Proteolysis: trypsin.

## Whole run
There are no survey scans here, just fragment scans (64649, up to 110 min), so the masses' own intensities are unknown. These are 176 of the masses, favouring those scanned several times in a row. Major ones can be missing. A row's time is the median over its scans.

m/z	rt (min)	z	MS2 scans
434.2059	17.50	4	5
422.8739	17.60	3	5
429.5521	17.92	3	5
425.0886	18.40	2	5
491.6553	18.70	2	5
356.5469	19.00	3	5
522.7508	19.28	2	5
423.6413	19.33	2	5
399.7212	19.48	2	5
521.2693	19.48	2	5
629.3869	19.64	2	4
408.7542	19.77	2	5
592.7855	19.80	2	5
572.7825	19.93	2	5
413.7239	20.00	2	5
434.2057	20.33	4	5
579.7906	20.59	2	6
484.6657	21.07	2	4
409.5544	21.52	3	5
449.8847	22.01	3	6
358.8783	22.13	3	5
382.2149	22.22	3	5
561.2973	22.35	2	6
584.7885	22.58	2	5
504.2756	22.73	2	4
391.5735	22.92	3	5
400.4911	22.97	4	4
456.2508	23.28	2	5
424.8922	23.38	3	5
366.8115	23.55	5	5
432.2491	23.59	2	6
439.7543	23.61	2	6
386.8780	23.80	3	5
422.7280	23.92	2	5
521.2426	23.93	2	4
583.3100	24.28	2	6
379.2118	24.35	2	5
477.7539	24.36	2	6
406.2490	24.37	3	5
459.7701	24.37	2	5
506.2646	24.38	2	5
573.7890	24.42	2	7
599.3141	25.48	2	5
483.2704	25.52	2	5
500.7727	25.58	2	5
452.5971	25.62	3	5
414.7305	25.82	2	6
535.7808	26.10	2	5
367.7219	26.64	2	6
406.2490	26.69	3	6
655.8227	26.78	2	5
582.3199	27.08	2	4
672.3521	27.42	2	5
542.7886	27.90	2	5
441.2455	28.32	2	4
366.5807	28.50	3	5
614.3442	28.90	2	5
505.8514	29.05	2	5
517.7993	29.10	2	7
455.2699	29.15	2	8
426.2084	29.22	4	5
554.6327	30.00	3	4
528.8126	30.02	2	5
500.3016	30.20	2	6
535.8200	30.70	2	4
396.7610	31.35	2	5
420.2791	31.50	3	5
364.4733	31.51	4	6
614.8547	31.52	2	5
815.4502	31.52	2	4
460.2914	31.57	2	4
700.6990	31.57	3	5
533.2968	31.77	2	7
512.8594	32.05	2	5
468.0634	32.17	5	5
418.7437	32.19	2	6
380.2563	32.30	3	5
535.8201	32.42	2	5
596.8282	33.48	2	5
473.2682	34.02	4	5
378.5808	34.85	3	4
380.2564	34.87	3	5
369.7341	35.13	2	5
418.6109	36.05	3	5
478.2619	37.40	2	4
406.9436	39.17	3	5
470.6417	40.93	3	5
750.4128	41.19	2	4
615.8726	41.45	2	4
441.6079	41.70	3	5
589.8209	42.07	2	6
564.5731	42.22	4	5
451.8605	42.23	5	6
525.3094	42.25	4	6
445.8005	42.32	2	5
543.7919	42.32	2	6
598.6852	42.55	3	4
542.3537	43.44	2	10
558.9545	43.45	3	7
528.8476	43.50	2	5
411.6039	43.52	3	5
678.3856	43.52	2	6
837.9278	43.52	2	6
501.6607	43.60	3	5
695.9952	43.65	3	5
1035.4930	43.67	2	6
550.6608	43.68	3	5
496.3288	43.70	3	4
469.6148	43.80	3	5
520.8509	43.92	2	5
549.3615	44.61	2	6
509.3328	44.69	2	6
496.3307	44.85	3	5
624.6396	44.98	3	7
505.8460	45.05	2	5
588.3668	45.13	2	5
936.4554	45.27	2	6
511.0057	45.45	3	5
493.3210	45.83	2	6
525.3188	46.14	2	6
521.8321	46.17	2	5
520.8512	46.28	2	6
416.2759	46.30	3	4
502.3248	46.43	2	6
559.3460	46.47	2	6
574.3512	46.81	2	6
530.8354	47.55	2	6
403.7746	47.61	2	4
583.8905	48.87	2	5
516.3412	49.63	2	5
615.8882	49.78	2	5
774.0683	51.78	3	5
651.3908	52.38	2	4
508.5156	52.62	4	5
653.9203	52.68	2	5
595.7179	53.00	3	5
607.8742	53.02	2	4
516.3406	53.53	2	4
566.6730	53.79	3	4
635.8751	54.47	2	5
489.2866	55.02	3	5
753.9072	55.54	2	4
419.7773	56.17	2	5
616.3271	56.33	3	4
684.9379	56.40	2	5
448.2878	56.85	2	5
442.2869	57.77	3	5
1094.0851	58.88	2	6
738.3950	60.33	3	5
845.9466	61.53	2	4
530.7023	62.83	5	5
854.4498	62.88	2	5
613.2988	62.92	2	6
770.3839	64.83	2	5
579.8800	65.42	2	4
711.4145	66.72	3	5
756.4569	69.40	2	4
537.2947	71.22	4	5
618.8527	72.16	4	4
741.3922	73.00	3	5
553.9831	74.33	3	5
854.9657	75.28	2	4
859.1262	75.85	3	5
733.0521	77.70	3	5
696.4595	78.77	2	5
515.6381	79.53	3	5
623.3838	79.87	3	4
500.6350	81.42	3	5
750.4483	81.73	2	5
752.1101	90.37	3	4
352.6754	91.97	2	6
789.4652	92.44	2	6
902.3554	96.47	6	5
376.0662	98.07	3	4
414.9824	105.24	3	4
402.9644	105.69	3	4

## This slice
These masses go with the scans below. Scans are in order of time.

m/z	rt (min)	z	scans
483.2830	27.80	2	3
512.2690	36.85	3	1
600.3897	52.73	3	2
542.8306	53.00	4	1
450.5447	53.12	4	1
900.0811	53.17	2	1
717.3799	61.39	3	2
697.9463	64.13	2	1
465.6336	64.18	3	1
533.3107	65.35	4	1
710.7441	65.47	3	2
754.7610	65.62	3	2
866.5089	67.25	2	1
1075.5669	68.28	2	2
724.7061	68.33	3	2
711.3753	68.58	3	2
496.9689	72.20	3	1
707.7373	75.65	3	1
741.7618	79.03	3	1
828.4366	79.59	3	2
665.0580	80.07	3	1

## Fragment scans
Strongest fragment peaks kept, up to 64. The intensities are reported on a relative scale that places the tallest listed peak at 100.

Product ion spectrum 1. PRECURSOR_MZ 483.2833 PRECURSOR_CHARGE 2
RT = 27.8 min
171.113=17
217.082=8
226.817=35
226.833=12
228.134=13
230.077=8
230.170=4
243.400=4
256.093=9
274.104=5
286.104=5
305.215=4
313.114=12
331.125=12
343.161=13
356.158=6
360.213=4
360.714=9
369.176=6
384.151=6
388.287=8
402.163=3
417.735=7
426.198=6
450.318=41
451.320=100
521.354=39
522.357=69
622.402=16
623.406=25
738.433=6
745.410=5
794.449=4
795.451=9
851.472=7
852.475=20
Annotated peaks:
171.11 → b2
217.08 → DT internal
228.13 → b3
230.08 → GGD internal
256.09 → GDT-H2O internal
274.10 → GDT internal
305.22 → whole tag
331.13 → GGDT internal
343.16 → b4
360.71 → y4-H2O^2
417.74 → y6-H2O^2
426.20 → b5-H2O
451.32 → y1
522.36 → y2
623.41 → y3
738.43 → y4
795.45 → y5
852.48 → y6
Putative IDs: {"LGGDTAK(tmtpro)": 0.99}

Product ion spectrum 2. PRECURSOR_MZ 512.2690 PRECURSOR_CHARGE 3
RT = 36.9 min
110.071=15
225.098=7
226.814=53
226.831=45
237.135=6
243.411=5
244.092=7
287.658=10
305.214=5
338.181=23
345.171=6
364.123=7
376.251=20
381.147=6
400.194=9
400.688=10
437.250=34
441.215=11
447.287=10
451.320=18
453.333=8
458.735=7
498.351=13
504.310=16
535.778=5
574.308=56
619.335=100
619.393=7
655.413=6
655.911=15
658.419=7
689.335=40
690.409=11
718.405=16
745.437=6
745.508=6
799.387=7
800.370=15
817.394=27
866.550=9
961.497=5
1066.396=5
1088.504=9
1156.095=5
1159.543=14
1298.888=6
Annotated peaks:
110.07 → imm(H)
237.14 → HV internal
244.09 → QD internal
287.66 → y4^2
305.21 → whole tag
338.18 → y2
345.17 → y5^2
376.25 → b1
400.19 → y6-H2O^2
400.69 → y6-NH3^2
437.25 → y3
447.29 → b2
458.74 → y7^2
504.31 → b3
574.31 → y4
619.34 → b4
689.34 → y5
690.41 → a5
718.41 → b5
799.39 → y6-H2O
800.37 → y6-NH3
817.39 → y6
961.50 → b7
1088.50 → y9
1159.54 → y10
Putative IDs: {"(tmtpro)-AAGDVQDHVYR": 0.99}

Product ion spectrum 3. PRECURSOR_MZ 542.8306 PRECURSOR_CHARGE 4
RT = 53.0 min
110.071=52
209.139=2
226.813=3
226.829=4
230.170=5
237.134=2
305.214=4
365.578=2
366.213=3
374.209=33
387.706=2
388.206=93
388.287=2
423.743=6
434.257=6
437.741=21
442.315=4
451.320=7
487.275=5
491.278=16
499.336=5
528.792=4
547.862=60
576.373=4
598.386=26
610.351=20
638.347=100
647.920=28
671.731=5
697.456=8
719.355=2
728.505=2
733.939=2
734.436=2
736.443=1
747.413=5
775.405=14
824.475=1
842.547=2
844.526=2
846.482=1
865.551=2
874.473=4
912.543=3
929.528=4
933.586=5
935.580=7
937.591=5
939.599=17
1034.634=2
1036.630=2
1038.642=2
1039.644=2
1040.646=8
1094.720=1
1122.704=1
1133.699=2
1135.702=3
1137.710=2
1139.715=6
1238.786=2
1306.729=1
Annotated peaks:
110.07 → imm(H)
209.14 → HV-CO internal
237.13 → HV internal
305.21 → whole tag
365.58 → y4^3
388.21 → b4^2
434.26 → b1
437.74 → b5^2
442.32 → y2^2
451.32 → y1
487.28 → b6^2
491.28 → b2
499.34 → y3^2
528.79 → b7-H2O^2
547.86 → y4^2
598.39 → y5^2
610.35 → a3
638.35 → b3
647.92 → y6^2
697.46 → y7^2
747.41 → a4
775.41 → b4
846.48 → a5
874.47 → b5
1094.72 → y4
Putative IDs: {"(tmtpro)-EGFHVVTPNK(tmtpro)K(tmtpro)": 0.99}

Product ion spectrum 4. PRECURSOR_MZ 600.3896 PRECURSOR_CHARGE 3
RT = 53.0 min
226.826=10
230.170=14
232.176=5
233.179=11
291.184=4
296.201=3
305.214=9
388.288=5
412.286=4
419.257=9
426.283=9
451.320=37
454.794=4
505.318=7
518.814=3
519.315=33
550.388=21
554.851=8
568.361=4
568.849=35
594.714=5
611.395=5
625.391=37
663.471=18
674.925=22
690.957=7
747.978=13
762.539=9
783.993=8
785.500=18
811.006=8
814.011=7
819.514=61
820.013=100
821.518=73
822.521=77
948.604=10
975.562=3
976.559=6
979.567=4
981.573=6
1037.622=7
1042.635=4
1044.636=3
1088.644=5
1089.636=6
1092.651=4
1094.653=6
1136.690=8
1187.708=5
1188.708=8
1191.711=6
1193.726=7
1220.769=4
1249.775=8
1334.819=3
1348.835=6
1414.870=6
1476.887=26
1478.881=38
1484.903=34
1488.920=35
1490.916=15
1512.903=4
Annotated peaks:
305.21 → whole tag
419.26 → b1
426.28 → b2^2
451.32 → y1
454.79 → b3^2
519.32 → b4^2
550.39 → y2
568.85 → b5^2
594.71 → parent-NH3^3
625.39 → b6^2
663.47 → y3
674.93 → b7^2
690.96 → y7^2
762.54 → y4
948.60 → y6
1037.62 → b4
1136.69 → b5
1249.78 → b6
1348.84 → b7
Putative IDs: {"(tmtpro)-NK(tmtpro)GEVLVK(tmtpro)": 0.99}

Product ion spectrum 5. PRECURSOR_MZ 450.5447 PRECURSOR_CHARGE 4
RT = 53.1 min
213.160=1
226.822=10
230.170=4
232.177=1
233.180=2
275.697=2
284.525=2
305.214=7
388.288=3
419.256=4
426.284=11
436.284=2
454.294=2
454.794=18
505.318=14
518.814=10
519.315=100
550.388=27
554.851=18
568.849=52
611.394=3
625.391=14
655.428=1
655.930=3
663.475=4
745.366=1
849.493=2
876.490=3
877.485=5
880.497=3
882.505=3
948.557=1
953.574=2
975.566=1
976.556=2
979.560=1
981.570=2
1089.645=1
The same neutral mass as scan 4, at another charge and at about the same time. Shared peaks include scan 4's b1, b2^2, b3^2, b4^2, b5^2, b6^2, y2 and y3.
Annotated peaks:
213.16 → VL internal
275.70 → y2^2
305.21 → whole tag
419.26 → b1
426.28 → b2^2
454.79 → b3^2
519.32 → b4^2
550.39 → y2
568.85 → b5^2
625.39 → b6^2
663.48 → y3
Putative IDs: {"(tmtpro)-NK(tmtpro)GEVLVK(tmtpro)": 0.99}

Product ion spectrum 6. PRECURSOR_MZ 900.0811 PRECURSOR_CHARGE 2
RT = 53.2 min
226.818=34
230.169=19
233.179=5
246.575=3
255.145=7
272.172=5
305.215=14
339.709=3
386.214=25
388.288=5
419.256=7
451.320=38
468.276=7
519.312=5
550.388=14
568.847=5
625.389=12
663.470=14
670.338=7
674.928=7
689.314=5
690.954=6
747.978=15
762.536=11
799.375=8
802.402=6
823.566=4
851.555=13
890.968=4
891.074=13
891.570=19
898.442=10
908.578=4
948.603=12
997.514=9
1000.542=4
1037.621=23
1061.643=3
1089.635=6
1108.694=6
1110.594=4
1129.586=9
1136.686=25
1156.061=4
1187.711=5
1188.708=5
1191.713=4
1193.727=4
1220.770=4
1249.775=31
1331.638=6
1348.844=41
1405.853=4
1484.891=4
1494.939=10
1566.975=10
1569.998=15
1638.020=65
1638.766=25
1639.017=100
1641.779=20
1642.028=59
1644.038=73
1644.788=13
The same neutral mass as scan 4, in a different charge state and at about the same time. The peaks in common include scan 4's b7, b7^2, y1, y2, y3, y4, y6 and y7^2.
Annotated peaks:
305.22 → whole tag
419.26 → b1
451.32 → y1
519.31 → b4^2
550.39 → y2
568.85 → b5^2
625.39 → b6^2
663.47 → y3
674.93 → b7^2
690.95 → y7^2
762.54 → y4
823.57 → a2
851.56 → b2
891.07 → parent-H2O^2
891.57 → y5
908.58 → b3
948.60 → y6
1037.62 → b4
1108.69 → a5
1136.69 → b5
1249.78 → b6
1348.84 → b7
Putative IDs: {"(tmtpro)-NK(tmtpro)GEVLVK(tmtpro)": 0.99}
Likely also present: (tmtpro)-YSDEVVITSDNPR [z=2] - y2 272.17, y3 386.21, b3 670.34, y6 689.31, b4 799.38, y7 802.40, b5 898.44, b6 997.51, y9 1000.54, b7 1110.59, y10 1129.59, y12 1331.64

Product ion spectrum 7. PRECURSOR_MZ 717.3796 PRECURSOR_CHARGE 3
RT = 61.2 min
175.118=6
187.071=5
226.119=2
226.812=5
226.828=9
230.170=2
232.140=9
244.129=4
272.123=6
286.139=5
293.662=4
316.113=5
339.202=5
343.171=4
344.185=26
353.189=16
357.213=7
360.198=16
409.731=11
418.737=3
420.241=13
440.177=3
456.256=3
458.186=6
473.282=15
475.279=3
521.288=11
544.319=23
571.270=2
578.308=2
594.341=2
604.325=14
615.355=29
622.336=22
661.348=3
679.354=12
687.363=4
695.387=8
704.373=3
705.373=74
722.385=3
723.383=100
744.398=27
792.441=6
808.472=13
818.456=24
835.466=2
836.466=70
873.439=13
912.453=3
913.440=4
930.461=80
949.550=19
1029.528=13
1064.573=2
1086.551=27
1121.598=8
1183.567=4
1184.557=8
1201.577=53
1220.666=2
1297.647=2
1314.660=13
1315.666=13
Annotated peaks:
175.12 → y1
187.07 → GE internal
232.14 → y2
272.12 → DGV internal
286.14 → IDG internal
316.11 → GEE internal
343.17 → y3-NH3
360.20 → y3
420.24 → b1
456.26 → y4-NH3
473.28 → y4
521.29 → b2
544.32 → y5
594.34 → a3
604.33 → b3-H2O
615.36 → y6
622.34 → b3
695.39 → a4
705.37 → b4-H2O
723.38 → b4
744.40 → y7
808.47 → a5
818.46 → b5-H2O
836.47 → b5
873.44 → y8
912.45 → y9-H2O
913.44 → y9-NH3
930.46 → y9
949.55 → b6
1029.53 → y10
1064.57 → b7
1086.55 → y11
1121.60 → b8
1183.57 → y12-H2O
1184.56 → y12-NH3
1201.58 → y12
1220.67 → b9
1314.66 → y13
1315.67 → y13 isotope
Putative IDs: {"(tmtpro)-DTTTIIDGVGEEAAIQGR": 0.99}

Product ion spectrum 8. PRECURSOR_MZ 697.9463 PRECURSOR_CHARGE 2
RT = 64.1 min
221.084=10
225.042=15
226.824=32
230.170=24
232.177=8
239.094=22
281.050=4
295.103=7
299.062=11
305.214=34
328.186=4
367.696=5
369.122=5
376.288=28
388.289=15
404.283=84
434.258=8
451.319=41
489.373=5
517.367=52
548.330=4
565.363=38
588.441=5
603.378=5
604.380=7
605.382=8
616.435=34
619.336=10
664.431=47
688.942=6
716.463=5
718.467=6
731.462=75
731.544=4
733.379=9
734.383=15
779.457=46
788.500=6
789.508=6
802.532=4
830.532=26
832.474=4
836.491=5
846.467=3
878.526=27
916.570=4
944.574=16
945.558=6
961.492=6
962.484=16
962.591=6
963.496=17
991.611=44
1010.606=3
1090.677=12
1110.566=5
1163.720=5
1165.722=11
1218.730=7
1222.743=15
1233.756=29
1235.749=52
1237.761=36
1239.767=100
Annotated peaks:
305.21 → whole tag
328.19 → LVD internal
376.29 → a1
404.28 → b1
451.32 → y1
489.37 → a2
517.37 → b2
548.33 → y2-NH3
565.36 → y2
588.44 → a3
616.44 → b3
664.43 → y3
688.94 → parent-H2O^2
731.46 → b4
779.46 → y4
802.53 → a5
830.53 → b5
878.53 → y5
944.57 → b6
991.61 → y6
Putative IDs: {"(tmtpro)-VLVDVNK(tmtpro)": 0.99}

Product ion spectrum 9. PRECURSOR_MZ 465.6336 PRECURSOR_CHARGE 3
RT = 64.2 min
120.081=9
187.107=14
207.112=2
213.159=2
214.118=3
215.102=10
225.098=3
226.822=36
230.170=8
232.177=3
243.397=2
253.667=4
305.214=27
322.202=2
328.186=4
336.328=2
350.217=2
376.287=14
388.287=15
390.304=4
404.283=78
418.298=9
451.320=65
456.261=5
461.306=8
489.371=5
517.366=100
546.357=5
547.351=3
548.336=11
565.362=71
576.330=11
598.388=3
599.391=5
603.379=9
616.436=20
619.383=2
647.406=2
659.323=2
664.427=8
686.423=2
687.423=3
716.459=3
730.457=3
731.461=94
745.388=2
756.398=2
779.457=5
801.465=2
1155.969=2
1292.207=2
The same neutral mass as scan 8, at another charge and at about the same time. Shared peaks include scan 8's b1, b2, b3, b4, y1, y2, y3 and y4.
Annotated peaks:
187.11 → VD-CO internal
213.16 → LV internal
214.12 → VN internal
215.10 → VD internal
305.21 → whole tag
328.19 → LVD internal
376.29 → a1
404.28 → b1
451.32 → y1
489.37 → a2
517.37 → b2
547.35 → y2-H2O
548.34 → y2-NH3
565.36 → y2
616.44 → b3
647.41 → y3-NH3
664.43 → y3
731.46 → b4
779.46 → y4
Putative IDs: {"(tmtpro)-VLVDVNK(tmtpro)": 0.99}

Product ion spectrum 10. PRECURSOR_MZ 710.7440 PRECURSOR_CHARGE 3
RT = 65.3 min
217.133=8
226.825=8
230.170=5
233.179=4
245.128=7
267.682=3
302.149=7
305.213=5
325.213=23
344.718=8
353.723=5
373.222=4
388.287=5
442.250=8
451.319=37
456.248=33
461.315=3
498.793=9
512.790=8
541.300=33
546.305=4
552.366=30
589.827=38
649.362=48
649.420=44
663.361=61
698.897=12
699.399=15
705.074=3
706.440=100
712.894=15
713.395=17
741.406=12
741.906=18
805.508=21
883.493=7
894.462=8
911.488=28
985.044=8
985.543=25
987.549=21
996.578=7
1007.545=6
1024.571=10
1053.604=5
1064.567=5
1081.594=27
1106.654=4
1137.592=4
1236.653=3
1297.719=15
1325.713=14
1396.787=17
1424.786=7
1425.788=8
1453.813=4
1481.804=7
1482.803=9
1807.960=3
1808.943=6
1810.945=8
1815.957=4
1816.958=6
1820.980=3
Annotated peaks:
217.13 → PF-CO internal
245.13 → PF internal
267.68 → y2-H2O^2
302.15 → GPF internal
305.21 → whole tag
325.21 → y3^2
344.72 → y4-H2O^2
353.72 → y4^2
451.32 → y1
456.25 → b5^2
461.32 → b1
512.79 → b6^2
541.30 → b7^2
552.37 → y2
589.83 → b8^2
649.42 → y3
663.36 → b9^2
705.07 → parent-NH3^3
706.44 → y4
712.89 → b10^2
713.40 → b10^2 isotope
741.41 → b11^2
741.91 → b11^2 isotope
805.51 → y5
883.49 → a5
894.46 → b5-NH3
911.49 → b5
996.58 → a6
1007.55 → b6-NH3
1024.57 → b6
1053.60 → a7
1064.57 → b7-NH3
1081.59 → b7
1106.65 → y8
1297.72 → a9
1325.71 → b9
1396.79 → a10
1424.79 → b10
1425.79 → b10 isotope
1453.81 → a11
1481.80 → b11
1482.80 → b11 isotope
Putative IDs: {"(tmtpro)-RYASEIGPFVGPTK(tmtpro)": 0.99}

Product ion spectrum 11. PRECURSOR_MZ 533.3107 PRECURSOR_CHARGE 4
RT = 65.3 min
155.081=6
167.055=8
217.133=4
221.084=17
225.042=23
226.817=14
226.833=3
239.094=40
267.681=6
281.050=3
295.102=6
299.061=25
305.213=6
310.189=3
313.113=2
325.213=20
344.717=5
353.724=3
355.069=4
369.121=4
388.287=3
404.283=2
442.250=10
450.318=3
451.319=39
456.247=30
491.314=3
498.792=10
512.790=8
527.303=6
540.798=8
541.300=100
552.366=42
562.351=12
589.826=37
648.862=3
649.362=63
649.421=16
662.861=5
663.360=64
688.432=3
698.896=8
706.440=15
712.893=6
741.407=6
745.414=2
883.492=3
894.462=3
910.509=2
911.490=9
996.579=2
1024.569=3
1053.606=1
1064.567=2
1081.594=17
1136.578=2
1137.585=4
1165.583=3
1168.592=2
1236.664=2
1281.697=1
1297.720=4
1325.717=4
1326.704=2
Same neutral mass as scan 10, at another charge and at about the same time. Recurring here: that scan's b10^2, b11^2, y1, y2, y3, y3^2, y4 and y4^2.
Annotated peaks:
155.08 → GP internal
267.68 → y2-H2O^2
305.21 → whole tag
325.21 → y3^2
344.72 → y4-H2O^2
353.72 → y4^2
451.32 → y1
456.25 → b5^2
512.79 → b6^2
541.30 → b7^2
552.37 → y2
589.83 → b8^2
649.42 → y3
663.36 → b9^2
688.43 → y4-H2O
706.44 → y4
712.89 → b10^2
741.41 → b11^2
745.41 → y12-NH3^2
883.49 → a5
894.46 → b5-NH3
911.49 → b5
996.58 → a6
1024.57 → b6
1064.57 → b7-NH3
1081.59 → b7
1297.72 → a9
1325.72 → b9
Putative IDs: {"(tmtpro)-RYASEIGPFVGPTK(tmtpro)": 0.99}

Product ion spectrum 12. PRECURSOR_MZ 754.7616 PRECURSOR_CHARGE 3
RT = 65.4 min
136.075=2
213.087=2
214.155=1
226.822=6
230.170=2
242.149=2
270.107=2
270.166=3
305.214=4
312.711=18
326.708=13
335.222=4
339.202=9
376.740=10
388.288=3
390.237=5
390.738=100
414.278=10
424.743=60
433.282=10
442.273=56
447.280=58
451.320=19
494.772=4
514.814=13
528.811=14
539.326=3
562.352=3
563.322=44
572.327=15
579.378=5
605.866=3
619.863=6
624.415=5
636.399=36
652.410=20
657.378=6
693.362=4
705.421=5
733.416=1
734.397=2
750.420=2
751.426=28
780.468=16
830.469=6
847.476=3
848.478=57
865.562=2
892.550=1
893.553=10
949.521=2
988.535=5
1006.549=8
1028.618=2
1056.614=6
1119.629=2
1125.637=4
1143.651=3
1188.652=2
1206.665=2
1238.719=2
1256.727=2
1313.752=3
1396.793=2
Annotated peaks:
136.08 → imm(Y)
213.09 → PN(deam) internal
214.16 → LQ-CO internal
242.15 → LQ internal
270.11 → PN(deam)G internal
270.17 → b2^2
305.21 → whole tag
326.71 → b3^2
339.20 → PLQ internal
390.74 → b4^2
414.28 → a1
424.74 → y5^2
442.27 → b1
447.28 → b5^2
451.32 → y1
494.77 → y7-H2O^2
528.81 → b6^2
539.33 → b2
562.35 → y2-NH3
563.32 → b7-H2O^2
572.33 → b7^2
579.38 → y2
619.86 → b8-H2O^2
624.42 → a3
636.40 → y3
652.41 → b3
657.38 → b9^2
733.42 → y4-H2O
734.40 → y4-NH3
751.43 → y4
780.47 → b4
848.48 → y5
865.56 → a5
893.55 → b5
949.52 → y6
988.54 → y7-H2O
1006.55 → y7
1028.62 → a6
1056.61 → b6
1119.63 → y8
1125.64 → b7-H2O
1143.65 → b7
1188.65 → y9-H2O
1206.67 → y9
1238.72 → b8-H2O
1256.73 → b8
1313.75 → b9
1396.79 → b10-H2O
Putative IDs: {"(tmtpro)-HPLQLYSLGTPN(deam)GQK(tmtpro)": 0.99}

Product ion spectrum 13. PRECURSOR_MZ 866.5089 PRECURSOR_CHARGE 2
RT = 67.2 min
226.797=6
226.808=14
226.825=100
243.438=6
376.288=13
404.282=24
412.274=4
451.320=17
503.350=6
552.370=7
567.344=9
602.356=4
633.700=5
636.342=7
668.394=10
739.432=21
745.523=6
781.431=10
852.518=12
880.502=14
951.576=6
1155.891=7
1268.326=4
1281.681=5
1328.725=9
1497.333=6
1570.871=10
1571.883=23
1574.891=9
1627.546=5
Annotated peaks:
376.29 → a1
404.28 → b1
451.32 → y1
567.34 → b2
668.39 → b3
739.43 → b4
781.43 → y5
852.52 → b5
880.50 → y6
951.58 → b6
1281.68 → b10
1328.73 → y10
Putative IDs: {"(tmtpro)-VYTAIVSGGEK(tmtpro)": 0.99}

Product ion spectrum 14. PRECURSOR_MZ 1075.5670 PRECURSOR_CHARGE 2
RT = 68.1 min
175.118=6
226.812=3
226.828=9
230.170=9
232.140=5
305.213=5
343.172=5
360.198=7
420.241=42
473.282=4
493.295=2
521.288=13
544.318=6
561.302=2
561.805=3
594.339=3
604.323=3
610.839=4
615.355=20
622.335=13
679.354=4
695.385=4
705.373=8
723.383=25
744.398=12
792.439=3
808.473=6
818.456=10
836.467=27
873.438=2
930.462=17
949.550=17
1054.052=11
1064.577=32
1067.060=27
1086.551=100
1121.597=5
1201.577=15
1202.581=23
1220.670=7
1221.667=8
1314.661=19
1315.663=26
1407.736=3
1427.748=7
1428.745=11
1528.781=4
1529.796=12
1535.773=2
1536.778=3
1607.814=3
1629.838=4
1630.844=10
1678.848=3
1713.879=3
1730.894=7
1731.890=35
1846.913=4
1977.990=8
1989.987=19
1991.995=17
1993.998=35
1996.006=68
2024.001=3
The same neutral mass as scan 7, at another charge, but 7 min later. The peaks in common include scan 7's y5, y6, y7, y8, y9, y11, y12 and y13.
Annotated peaks:
175.12 → y1
232.14 → y2
305.21 → whole tag
343.17 → y3-NH3
360.20 → y3
420.24 → b1
473.28 → y4
493.30 → a2
521.29 → b2
544.32 → y5
594.34 → a3
604.32 → b3-H2O
615.36 → y6
622.34 → b3
695.39 → a4
705.37 → b4-H2O
723.38 → b4
744.40 → y7
808.47 → a5
818.46 → b5-H2O
836.47 → b5
873.44 → y8
930.46 → y9
949.55 → b6
1064.58 → b7
1067.06 → parent-NH3^2
1086.55 → y11
1121.60 → b8
1201.58 → y12
1220.67 → b9
1221.67 → b9 isotope
1314.66 → y13
1315.66 → y13 isotope
1427.75 → y14
1428.75 → y14 isotope
1528.78 → y15
1535.77 → b12
1536.78 → b12 isotope
1629.84 → y16
1730.89 → y17
Putative IDs: {"(tmtpro)-DTTTIIDGVGEEAAIQGR": 0.99}

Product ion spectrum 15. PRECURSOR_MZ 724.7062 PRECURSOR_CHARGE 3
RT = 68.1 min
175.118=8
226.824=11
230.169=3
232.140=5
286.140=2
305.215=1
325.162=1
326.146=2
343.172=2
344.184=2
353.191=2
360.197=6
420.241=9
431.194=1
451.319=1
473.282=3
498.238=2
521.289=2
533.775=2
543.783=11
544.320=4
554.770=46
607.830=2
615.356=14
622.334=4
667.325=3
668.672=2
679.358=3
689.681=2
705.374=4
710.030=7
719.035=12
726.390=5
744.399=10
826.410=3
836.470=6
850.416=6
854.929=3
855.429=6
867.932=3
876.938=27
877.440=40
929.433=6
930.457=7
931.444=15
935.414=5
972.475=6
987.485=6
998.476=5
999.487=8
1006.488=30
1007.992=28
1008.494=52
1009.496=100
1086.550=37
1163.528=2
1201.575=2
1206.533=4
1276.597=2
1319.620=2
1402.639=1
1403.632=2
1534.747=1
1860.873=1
Compared with scan 14, the neutral mass is about 21.98 Da heavier. Recurring here: that scan's y1, y2, y3, y4, y5, y6, y7 and y9. Moved by the same mass: that scan's b7 to 1086.55.
Annotated peaks:
175.12 → y1
232.14 → y2
286.14 → VGE internal
305.22 → whole tag
343.17 → y3-NH3
360.20 → y3
420.24 → b1
473.28 → y4
521.29 → b2
543.78 → y11^2
544.32 → y5
615.36 → y6
622.33 → b3
705.37 → b4-H2O
719.04 → parent-NH3^3
726.39 → y7-H2O
744.40 → y7
826.41 → y16^2
836.47 → b5
855.43 → y8-H2O
867.93 → y17-H2O^2
876.94 → y17^2
877.44 → y17^2 isotope
930.46 → y9
1086.55 → b7
1206.53 → y12-NH3
1319.62 → y13-NH3
Putative IDs: {"(tmtpro)-DTTTIIDGVGEEAAIQGR with a sodium ion in place of a proton (+21.982 Da) (unlocalised)": 0.90}

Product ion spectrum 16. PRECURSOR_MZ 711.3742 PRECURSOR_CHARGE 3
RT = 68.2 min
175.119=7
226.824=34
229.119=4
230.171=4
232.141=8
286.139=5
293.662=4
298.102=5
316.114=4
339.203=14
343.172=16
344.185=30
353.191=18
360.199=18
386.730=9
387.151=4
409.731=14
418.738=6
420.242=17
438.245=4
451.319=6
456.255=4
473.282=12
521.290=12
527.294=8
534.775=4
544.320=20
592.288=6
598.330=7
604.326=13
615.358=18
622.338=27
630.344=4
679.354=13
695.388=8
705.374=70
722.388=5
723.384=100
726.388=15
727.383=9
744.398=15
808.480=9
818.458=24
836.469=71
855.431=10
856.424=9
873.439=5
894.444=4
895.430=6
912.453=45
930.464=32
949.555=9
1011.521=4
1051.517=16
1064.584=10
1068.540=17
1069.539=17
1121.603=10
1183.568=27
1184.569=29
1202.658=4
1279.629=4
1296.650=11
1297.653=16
Annotated peaks: nothing assigned
Putative IDs: unassigned

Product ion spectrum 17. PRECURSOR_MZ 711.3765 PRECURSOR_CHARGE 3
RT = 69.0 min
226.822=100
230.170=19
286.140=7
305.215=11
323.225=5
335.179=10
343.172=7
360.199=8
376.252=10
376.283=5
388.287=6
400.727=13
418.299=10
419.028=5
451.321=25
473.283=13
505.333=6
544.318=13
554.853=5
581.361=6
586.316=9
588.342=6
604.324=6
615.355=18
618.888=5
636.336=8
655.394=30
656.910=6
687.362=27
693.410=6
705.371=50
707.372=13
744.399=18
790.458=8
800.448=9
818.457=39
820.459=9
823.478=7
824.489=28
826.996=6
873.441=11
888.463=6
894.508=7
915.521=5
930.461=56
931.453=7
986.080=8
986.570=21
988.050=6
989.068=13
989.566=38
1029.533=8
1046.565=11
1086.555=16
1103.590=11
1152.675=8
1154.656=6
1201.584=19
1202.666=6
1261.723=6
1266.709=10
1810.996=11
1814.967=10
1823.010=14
Annotated peaks:
286.14 → IDG internal
305.22 → whole tag
343.17 → y3-NH3
360.20 → y3
473.28 → y4
544.32 → y5
586.32 → b3-H2O
604.32 → b3
615.36 → y6
687.36 → b4-H2O
705.37 → b4
744.40 → y7
790.46 → a5
800.45 → b5-H2O
818.46 → b5
873.44 → y8
930.46 → y9
1029.53 → y10
1046.57 → b7
1086.56 → y11
1103.59 → b8
1201.58 → y12
1202.67 → b9
Putative IDs: {"(tmtpro)-D(-h2o)TTTIIDGVGEEAAIQGR": 0.30, "(tmtpro)-DTT(-h2o)TIIDGVGEEAAIQGR": 0.30, "(tmtpro)-DT(-h2o)TTIIDGVGEEAAIQGR": 0.30, "anything else": 0.10}

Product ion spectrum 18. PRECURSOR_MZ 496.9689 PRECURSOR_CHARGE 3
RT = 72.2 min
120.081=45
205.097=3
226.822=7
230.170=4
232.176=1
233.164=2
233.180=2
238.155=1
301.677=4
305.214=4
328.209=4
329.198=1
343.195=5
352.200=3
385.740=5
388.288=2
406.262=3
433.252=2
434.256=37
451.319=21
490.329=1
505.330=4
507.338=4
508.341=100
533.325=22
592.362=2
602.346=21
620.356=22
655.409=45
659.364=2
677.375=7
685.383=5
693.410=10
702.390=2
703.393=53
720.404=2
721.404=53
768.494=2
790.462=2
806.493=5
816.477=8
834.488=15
Annotated peaks:
120.08 → imm(F)
205.10 → FG internal
305.21 → whole tag
328.21 → y3^2
406.26 → a1
434.26 → b1
451.32 → y1
490.33 → y2-H2O
505.33 → a2
508.34 → y2
533.33 → b2
592.36 → a3
602.35 → b3-H2O
620.36 → b3
655.41 → y3
693.41 → a4
703.39 → b4-H2O
721.40 → b4
768.49 → y4
806.49 → a5
816.48 → b5-H2O
834.49 → b5
Putative IDs: {"(tmtpro)-EVSTLFGK(tmtpro)": 0.99}

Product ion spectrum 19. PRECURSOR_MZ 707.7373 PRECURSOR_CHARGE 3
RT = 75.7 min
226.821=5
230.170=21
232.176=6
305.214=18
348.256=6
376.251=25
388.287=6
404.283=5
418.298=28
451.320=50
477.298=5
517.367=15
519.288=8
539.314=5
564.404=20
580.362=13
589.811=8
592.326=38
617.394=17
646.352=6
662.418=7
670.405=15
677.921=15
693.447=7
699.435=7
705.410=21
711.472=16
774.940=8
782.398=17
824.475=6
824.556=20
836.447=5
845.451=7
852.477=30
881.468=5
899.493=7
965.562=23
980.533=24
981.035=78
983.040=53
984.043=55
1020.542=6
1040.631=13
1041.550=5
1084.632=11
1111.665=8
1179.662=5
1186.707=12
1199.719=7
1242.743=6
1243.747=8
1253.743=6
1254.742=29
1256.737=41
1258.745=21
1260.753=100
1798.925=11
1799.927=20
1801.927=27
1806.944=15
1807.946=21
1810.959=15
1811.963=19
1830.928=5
Annotated peaks:
305.21 → whole tag
348.26 → a1
376.25 → b1
451.32 → y1
519.29 → b6^2
539.31 → b2
580.36 → y2
670.41 → y8^2
693.45 → y3
782.40 → b4
881.47 → b5
1020.54 → b6-NH3
1084.63 → y6
Putative IDs: {"(tmtpro)-AYNEVRPFFIEK(tmtpro)": 0.90}
Likely also present: (tmtpro)-ATDLFLK(tmtpro) [z=2] - b2 477.30, y2 564.40, b3 592.33, b4 705.41, y3 711.47, y4 824.56, b5 852.48, b6 965.56, y6 1040.63

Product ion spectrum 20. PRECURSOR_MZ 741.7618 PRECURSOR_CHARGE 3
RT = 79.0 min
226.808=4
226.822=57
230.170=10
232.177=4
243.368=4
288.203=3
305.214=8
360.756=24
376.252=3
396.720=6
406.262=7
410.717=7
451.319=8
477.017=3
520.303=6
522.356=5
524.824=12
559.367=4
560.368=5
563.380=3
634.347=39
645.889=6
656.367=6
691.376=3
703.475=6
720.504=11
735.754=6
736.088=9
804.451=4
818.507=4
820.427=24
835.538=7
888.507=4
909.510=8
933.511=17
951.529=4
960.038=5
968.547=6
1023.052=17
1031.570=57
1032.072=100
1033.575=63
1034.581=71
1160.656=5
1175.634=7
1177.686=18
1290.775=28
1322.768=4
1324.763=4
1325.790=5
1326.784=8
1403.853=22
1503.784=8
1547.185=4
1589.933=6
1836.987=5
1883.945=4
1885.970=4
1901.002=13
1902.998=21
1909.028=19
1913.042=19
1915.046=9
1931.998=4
Annotated peaks:
288.20 → y2
305.21 → whole tag
360.76 → y3^2
406.26 → b1
520.30 → b2
524.82 → y6^2
634.35 → b3
645.89 → y8^2
703.48 → y3-NH3
720.50 → y3
735.75 → parent-H2O^3
736.09 → parent-NH3^3
818.51 → y4-NH3
820.43 → b4
835.54 → y4
909.51 → y12^2
933.51 → b5
960.04 → b11-NH3^2
968.55 → b11^2
1160.66 → y7-NH3
1175.63 → b7
1177.69 → y7
1290.78 → y8
1403.85 → y9
1503.78 → b10
1589.93 → y10
Putative IDs: {"(tmtpro)-TNNWLLENVDK(tmtpro)IR": 0.99}

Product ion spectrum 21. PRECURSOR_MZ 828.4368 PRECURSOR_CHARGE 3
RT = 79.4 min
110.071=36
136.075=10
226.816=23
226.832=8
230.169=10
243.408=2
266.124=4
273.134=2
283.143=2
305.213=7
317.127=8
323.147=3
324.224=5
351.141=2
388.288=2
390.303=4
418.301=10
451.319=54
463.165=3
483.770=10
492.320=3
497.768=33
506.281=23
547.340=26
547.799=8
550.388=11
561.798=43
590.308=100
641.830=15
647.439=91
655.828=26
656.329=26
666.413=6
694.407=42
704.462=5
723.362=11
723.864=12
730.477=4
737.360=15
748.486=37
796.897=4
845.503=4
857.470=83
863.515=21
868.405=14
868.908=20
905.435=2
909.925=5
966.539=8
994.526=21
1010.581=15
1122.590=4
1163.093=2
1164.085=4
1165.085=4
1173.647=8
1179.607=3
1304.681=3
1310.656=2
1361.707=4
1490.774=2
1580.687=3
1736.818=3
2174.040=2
Annotated peaks:
110.07 → imm(H)
136.08 → imm(Y)
266.12 → HQ internal
305.21 → whole tag
317.13 → QGM internal
323.15 → HQG internal
324.22 → y3^2
390.30 → a1
418.30 → b1
451.32 → y1
497.77 → b5^2
547.34 → b2
550.39 → y2
561.80 → b6^2
590.31 → b7^2
647.44 → y3
655.83 → b8^2
656.33 → b8^2 isotope
666.41 → a3
694.41 → b3
730.48 → y4-H2O
737.36 → b9^2
748.49 → y4
845.50 → y5-H2O
857.47 → b4
863.52 → y5
868.41 → b11^2
868.91 → b11^2 isotope
909.93 → b12-H2O^2
966.54 → a5
994.53 → b5
1010.58 → y6
1122.59 → b6
1173.65 → y7
1179.61 → b7
1304.68 → y8
1310.66 → b8
1361.71 → y9
Putative IDs: {"(tmtpro)-LEFYHQGMYFDTPVK(tmtpro)": 0.99}

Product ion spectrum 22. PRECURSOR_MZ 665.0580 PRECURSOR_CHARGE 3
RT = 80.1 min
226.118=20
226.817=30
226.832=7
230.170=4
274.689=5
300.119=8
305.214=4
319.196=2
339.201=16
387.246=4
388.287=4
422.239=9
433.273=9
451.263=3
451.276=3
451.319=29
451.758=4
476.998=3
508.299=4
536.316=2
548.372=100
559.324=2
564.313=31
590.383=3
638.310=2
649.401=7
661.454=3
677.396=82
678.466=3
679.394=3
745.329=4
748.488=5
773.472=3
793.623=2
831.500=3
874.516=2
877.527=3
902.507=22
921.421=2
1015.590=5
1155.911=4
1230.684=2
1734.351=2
Annotated peaks:
226.12 → PQ internal
274.69 → y2^2
305.21 → whole tag
339.20 → LPQ internal
433.27 → b1
451.32 → y1
536.32 → a2
548.37 → y2
564.31 → b2
649.40 → a3
661.45 → y3
677.40 → b3
748.49 → y4
874.52 → a5
877.53 → y5
902.51 → b5
1015.59 → b6
Putative IDs: {"(tmtpro)-QMLPQLTESLPK(tmtpro)": 0.99}

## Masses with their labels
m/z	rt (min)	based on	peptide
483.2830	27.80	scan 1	LGGDTAK(tmtpro)
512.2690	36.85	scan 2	(tmtpro)-AAGDVQDHVYR
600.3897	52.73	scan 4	(tmtpro)-NK(tmtpro)GEVLVK(tmtpro)
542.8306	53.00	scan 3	(tmtpro)-EGFHVVTPNK(tmtpro)K(tmtpro)
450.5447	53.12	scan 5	(tmtpro)-NK(tmtpro)GEVLVK(tmtpro)
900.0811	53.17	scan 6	(tmtpro)-NK(tmtpro)GEVLVK(tmtpro)
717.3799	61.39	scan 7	(tmtpro)-DTTTIIDGVGEEAAIQGR
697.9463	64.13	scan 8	(tmtpro)-VLVDVNK(tmtpro)
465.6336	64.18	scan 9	(tmtpro)-VLVDVNK(tmtpro)
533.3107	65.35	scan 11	(tmtpro)-RYASEIGPFVGPTK(tmtpro)
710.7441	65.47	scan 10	(tmtpro)-RYASEIGPFVGPTK(tmtpro)
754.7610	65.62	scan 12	(tmtpro)-HPLQLYSLGTPN(deam)GQK(tmtpro)
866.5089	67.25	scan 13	(tmtpro)-VYTAIVSGGEK(tmtpro)
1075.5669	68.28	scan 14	(tmtpro)-DTTTIIDGVGEEAAIQGR
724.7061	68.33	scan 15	(tmtpro)-DTTTIIDGVGEEAAIQGR with a sodium ion in place of a proton (+21.982 Da); the site is not settled
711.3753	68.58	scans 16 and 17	(tmtpro)-D(-h2o)TTTIIDGVGEEAAIQGR (site uncertain)
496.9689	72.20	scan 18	(tmtpro)-EVSTLFGK(tmtpro)
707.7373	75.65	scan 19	(tmtpro)-AYNEVRPFFIEK(tmtpro)
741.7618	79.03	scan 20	(tmtpro)-TNNWLLENVDK(tmtpro)IR
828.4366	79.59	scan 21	(tmtpro)-LEFYHQGMYFDTPVK(tmtpro)
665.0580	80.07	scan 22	(tmtpro)-QMLPQLTESLPK(tmtpro)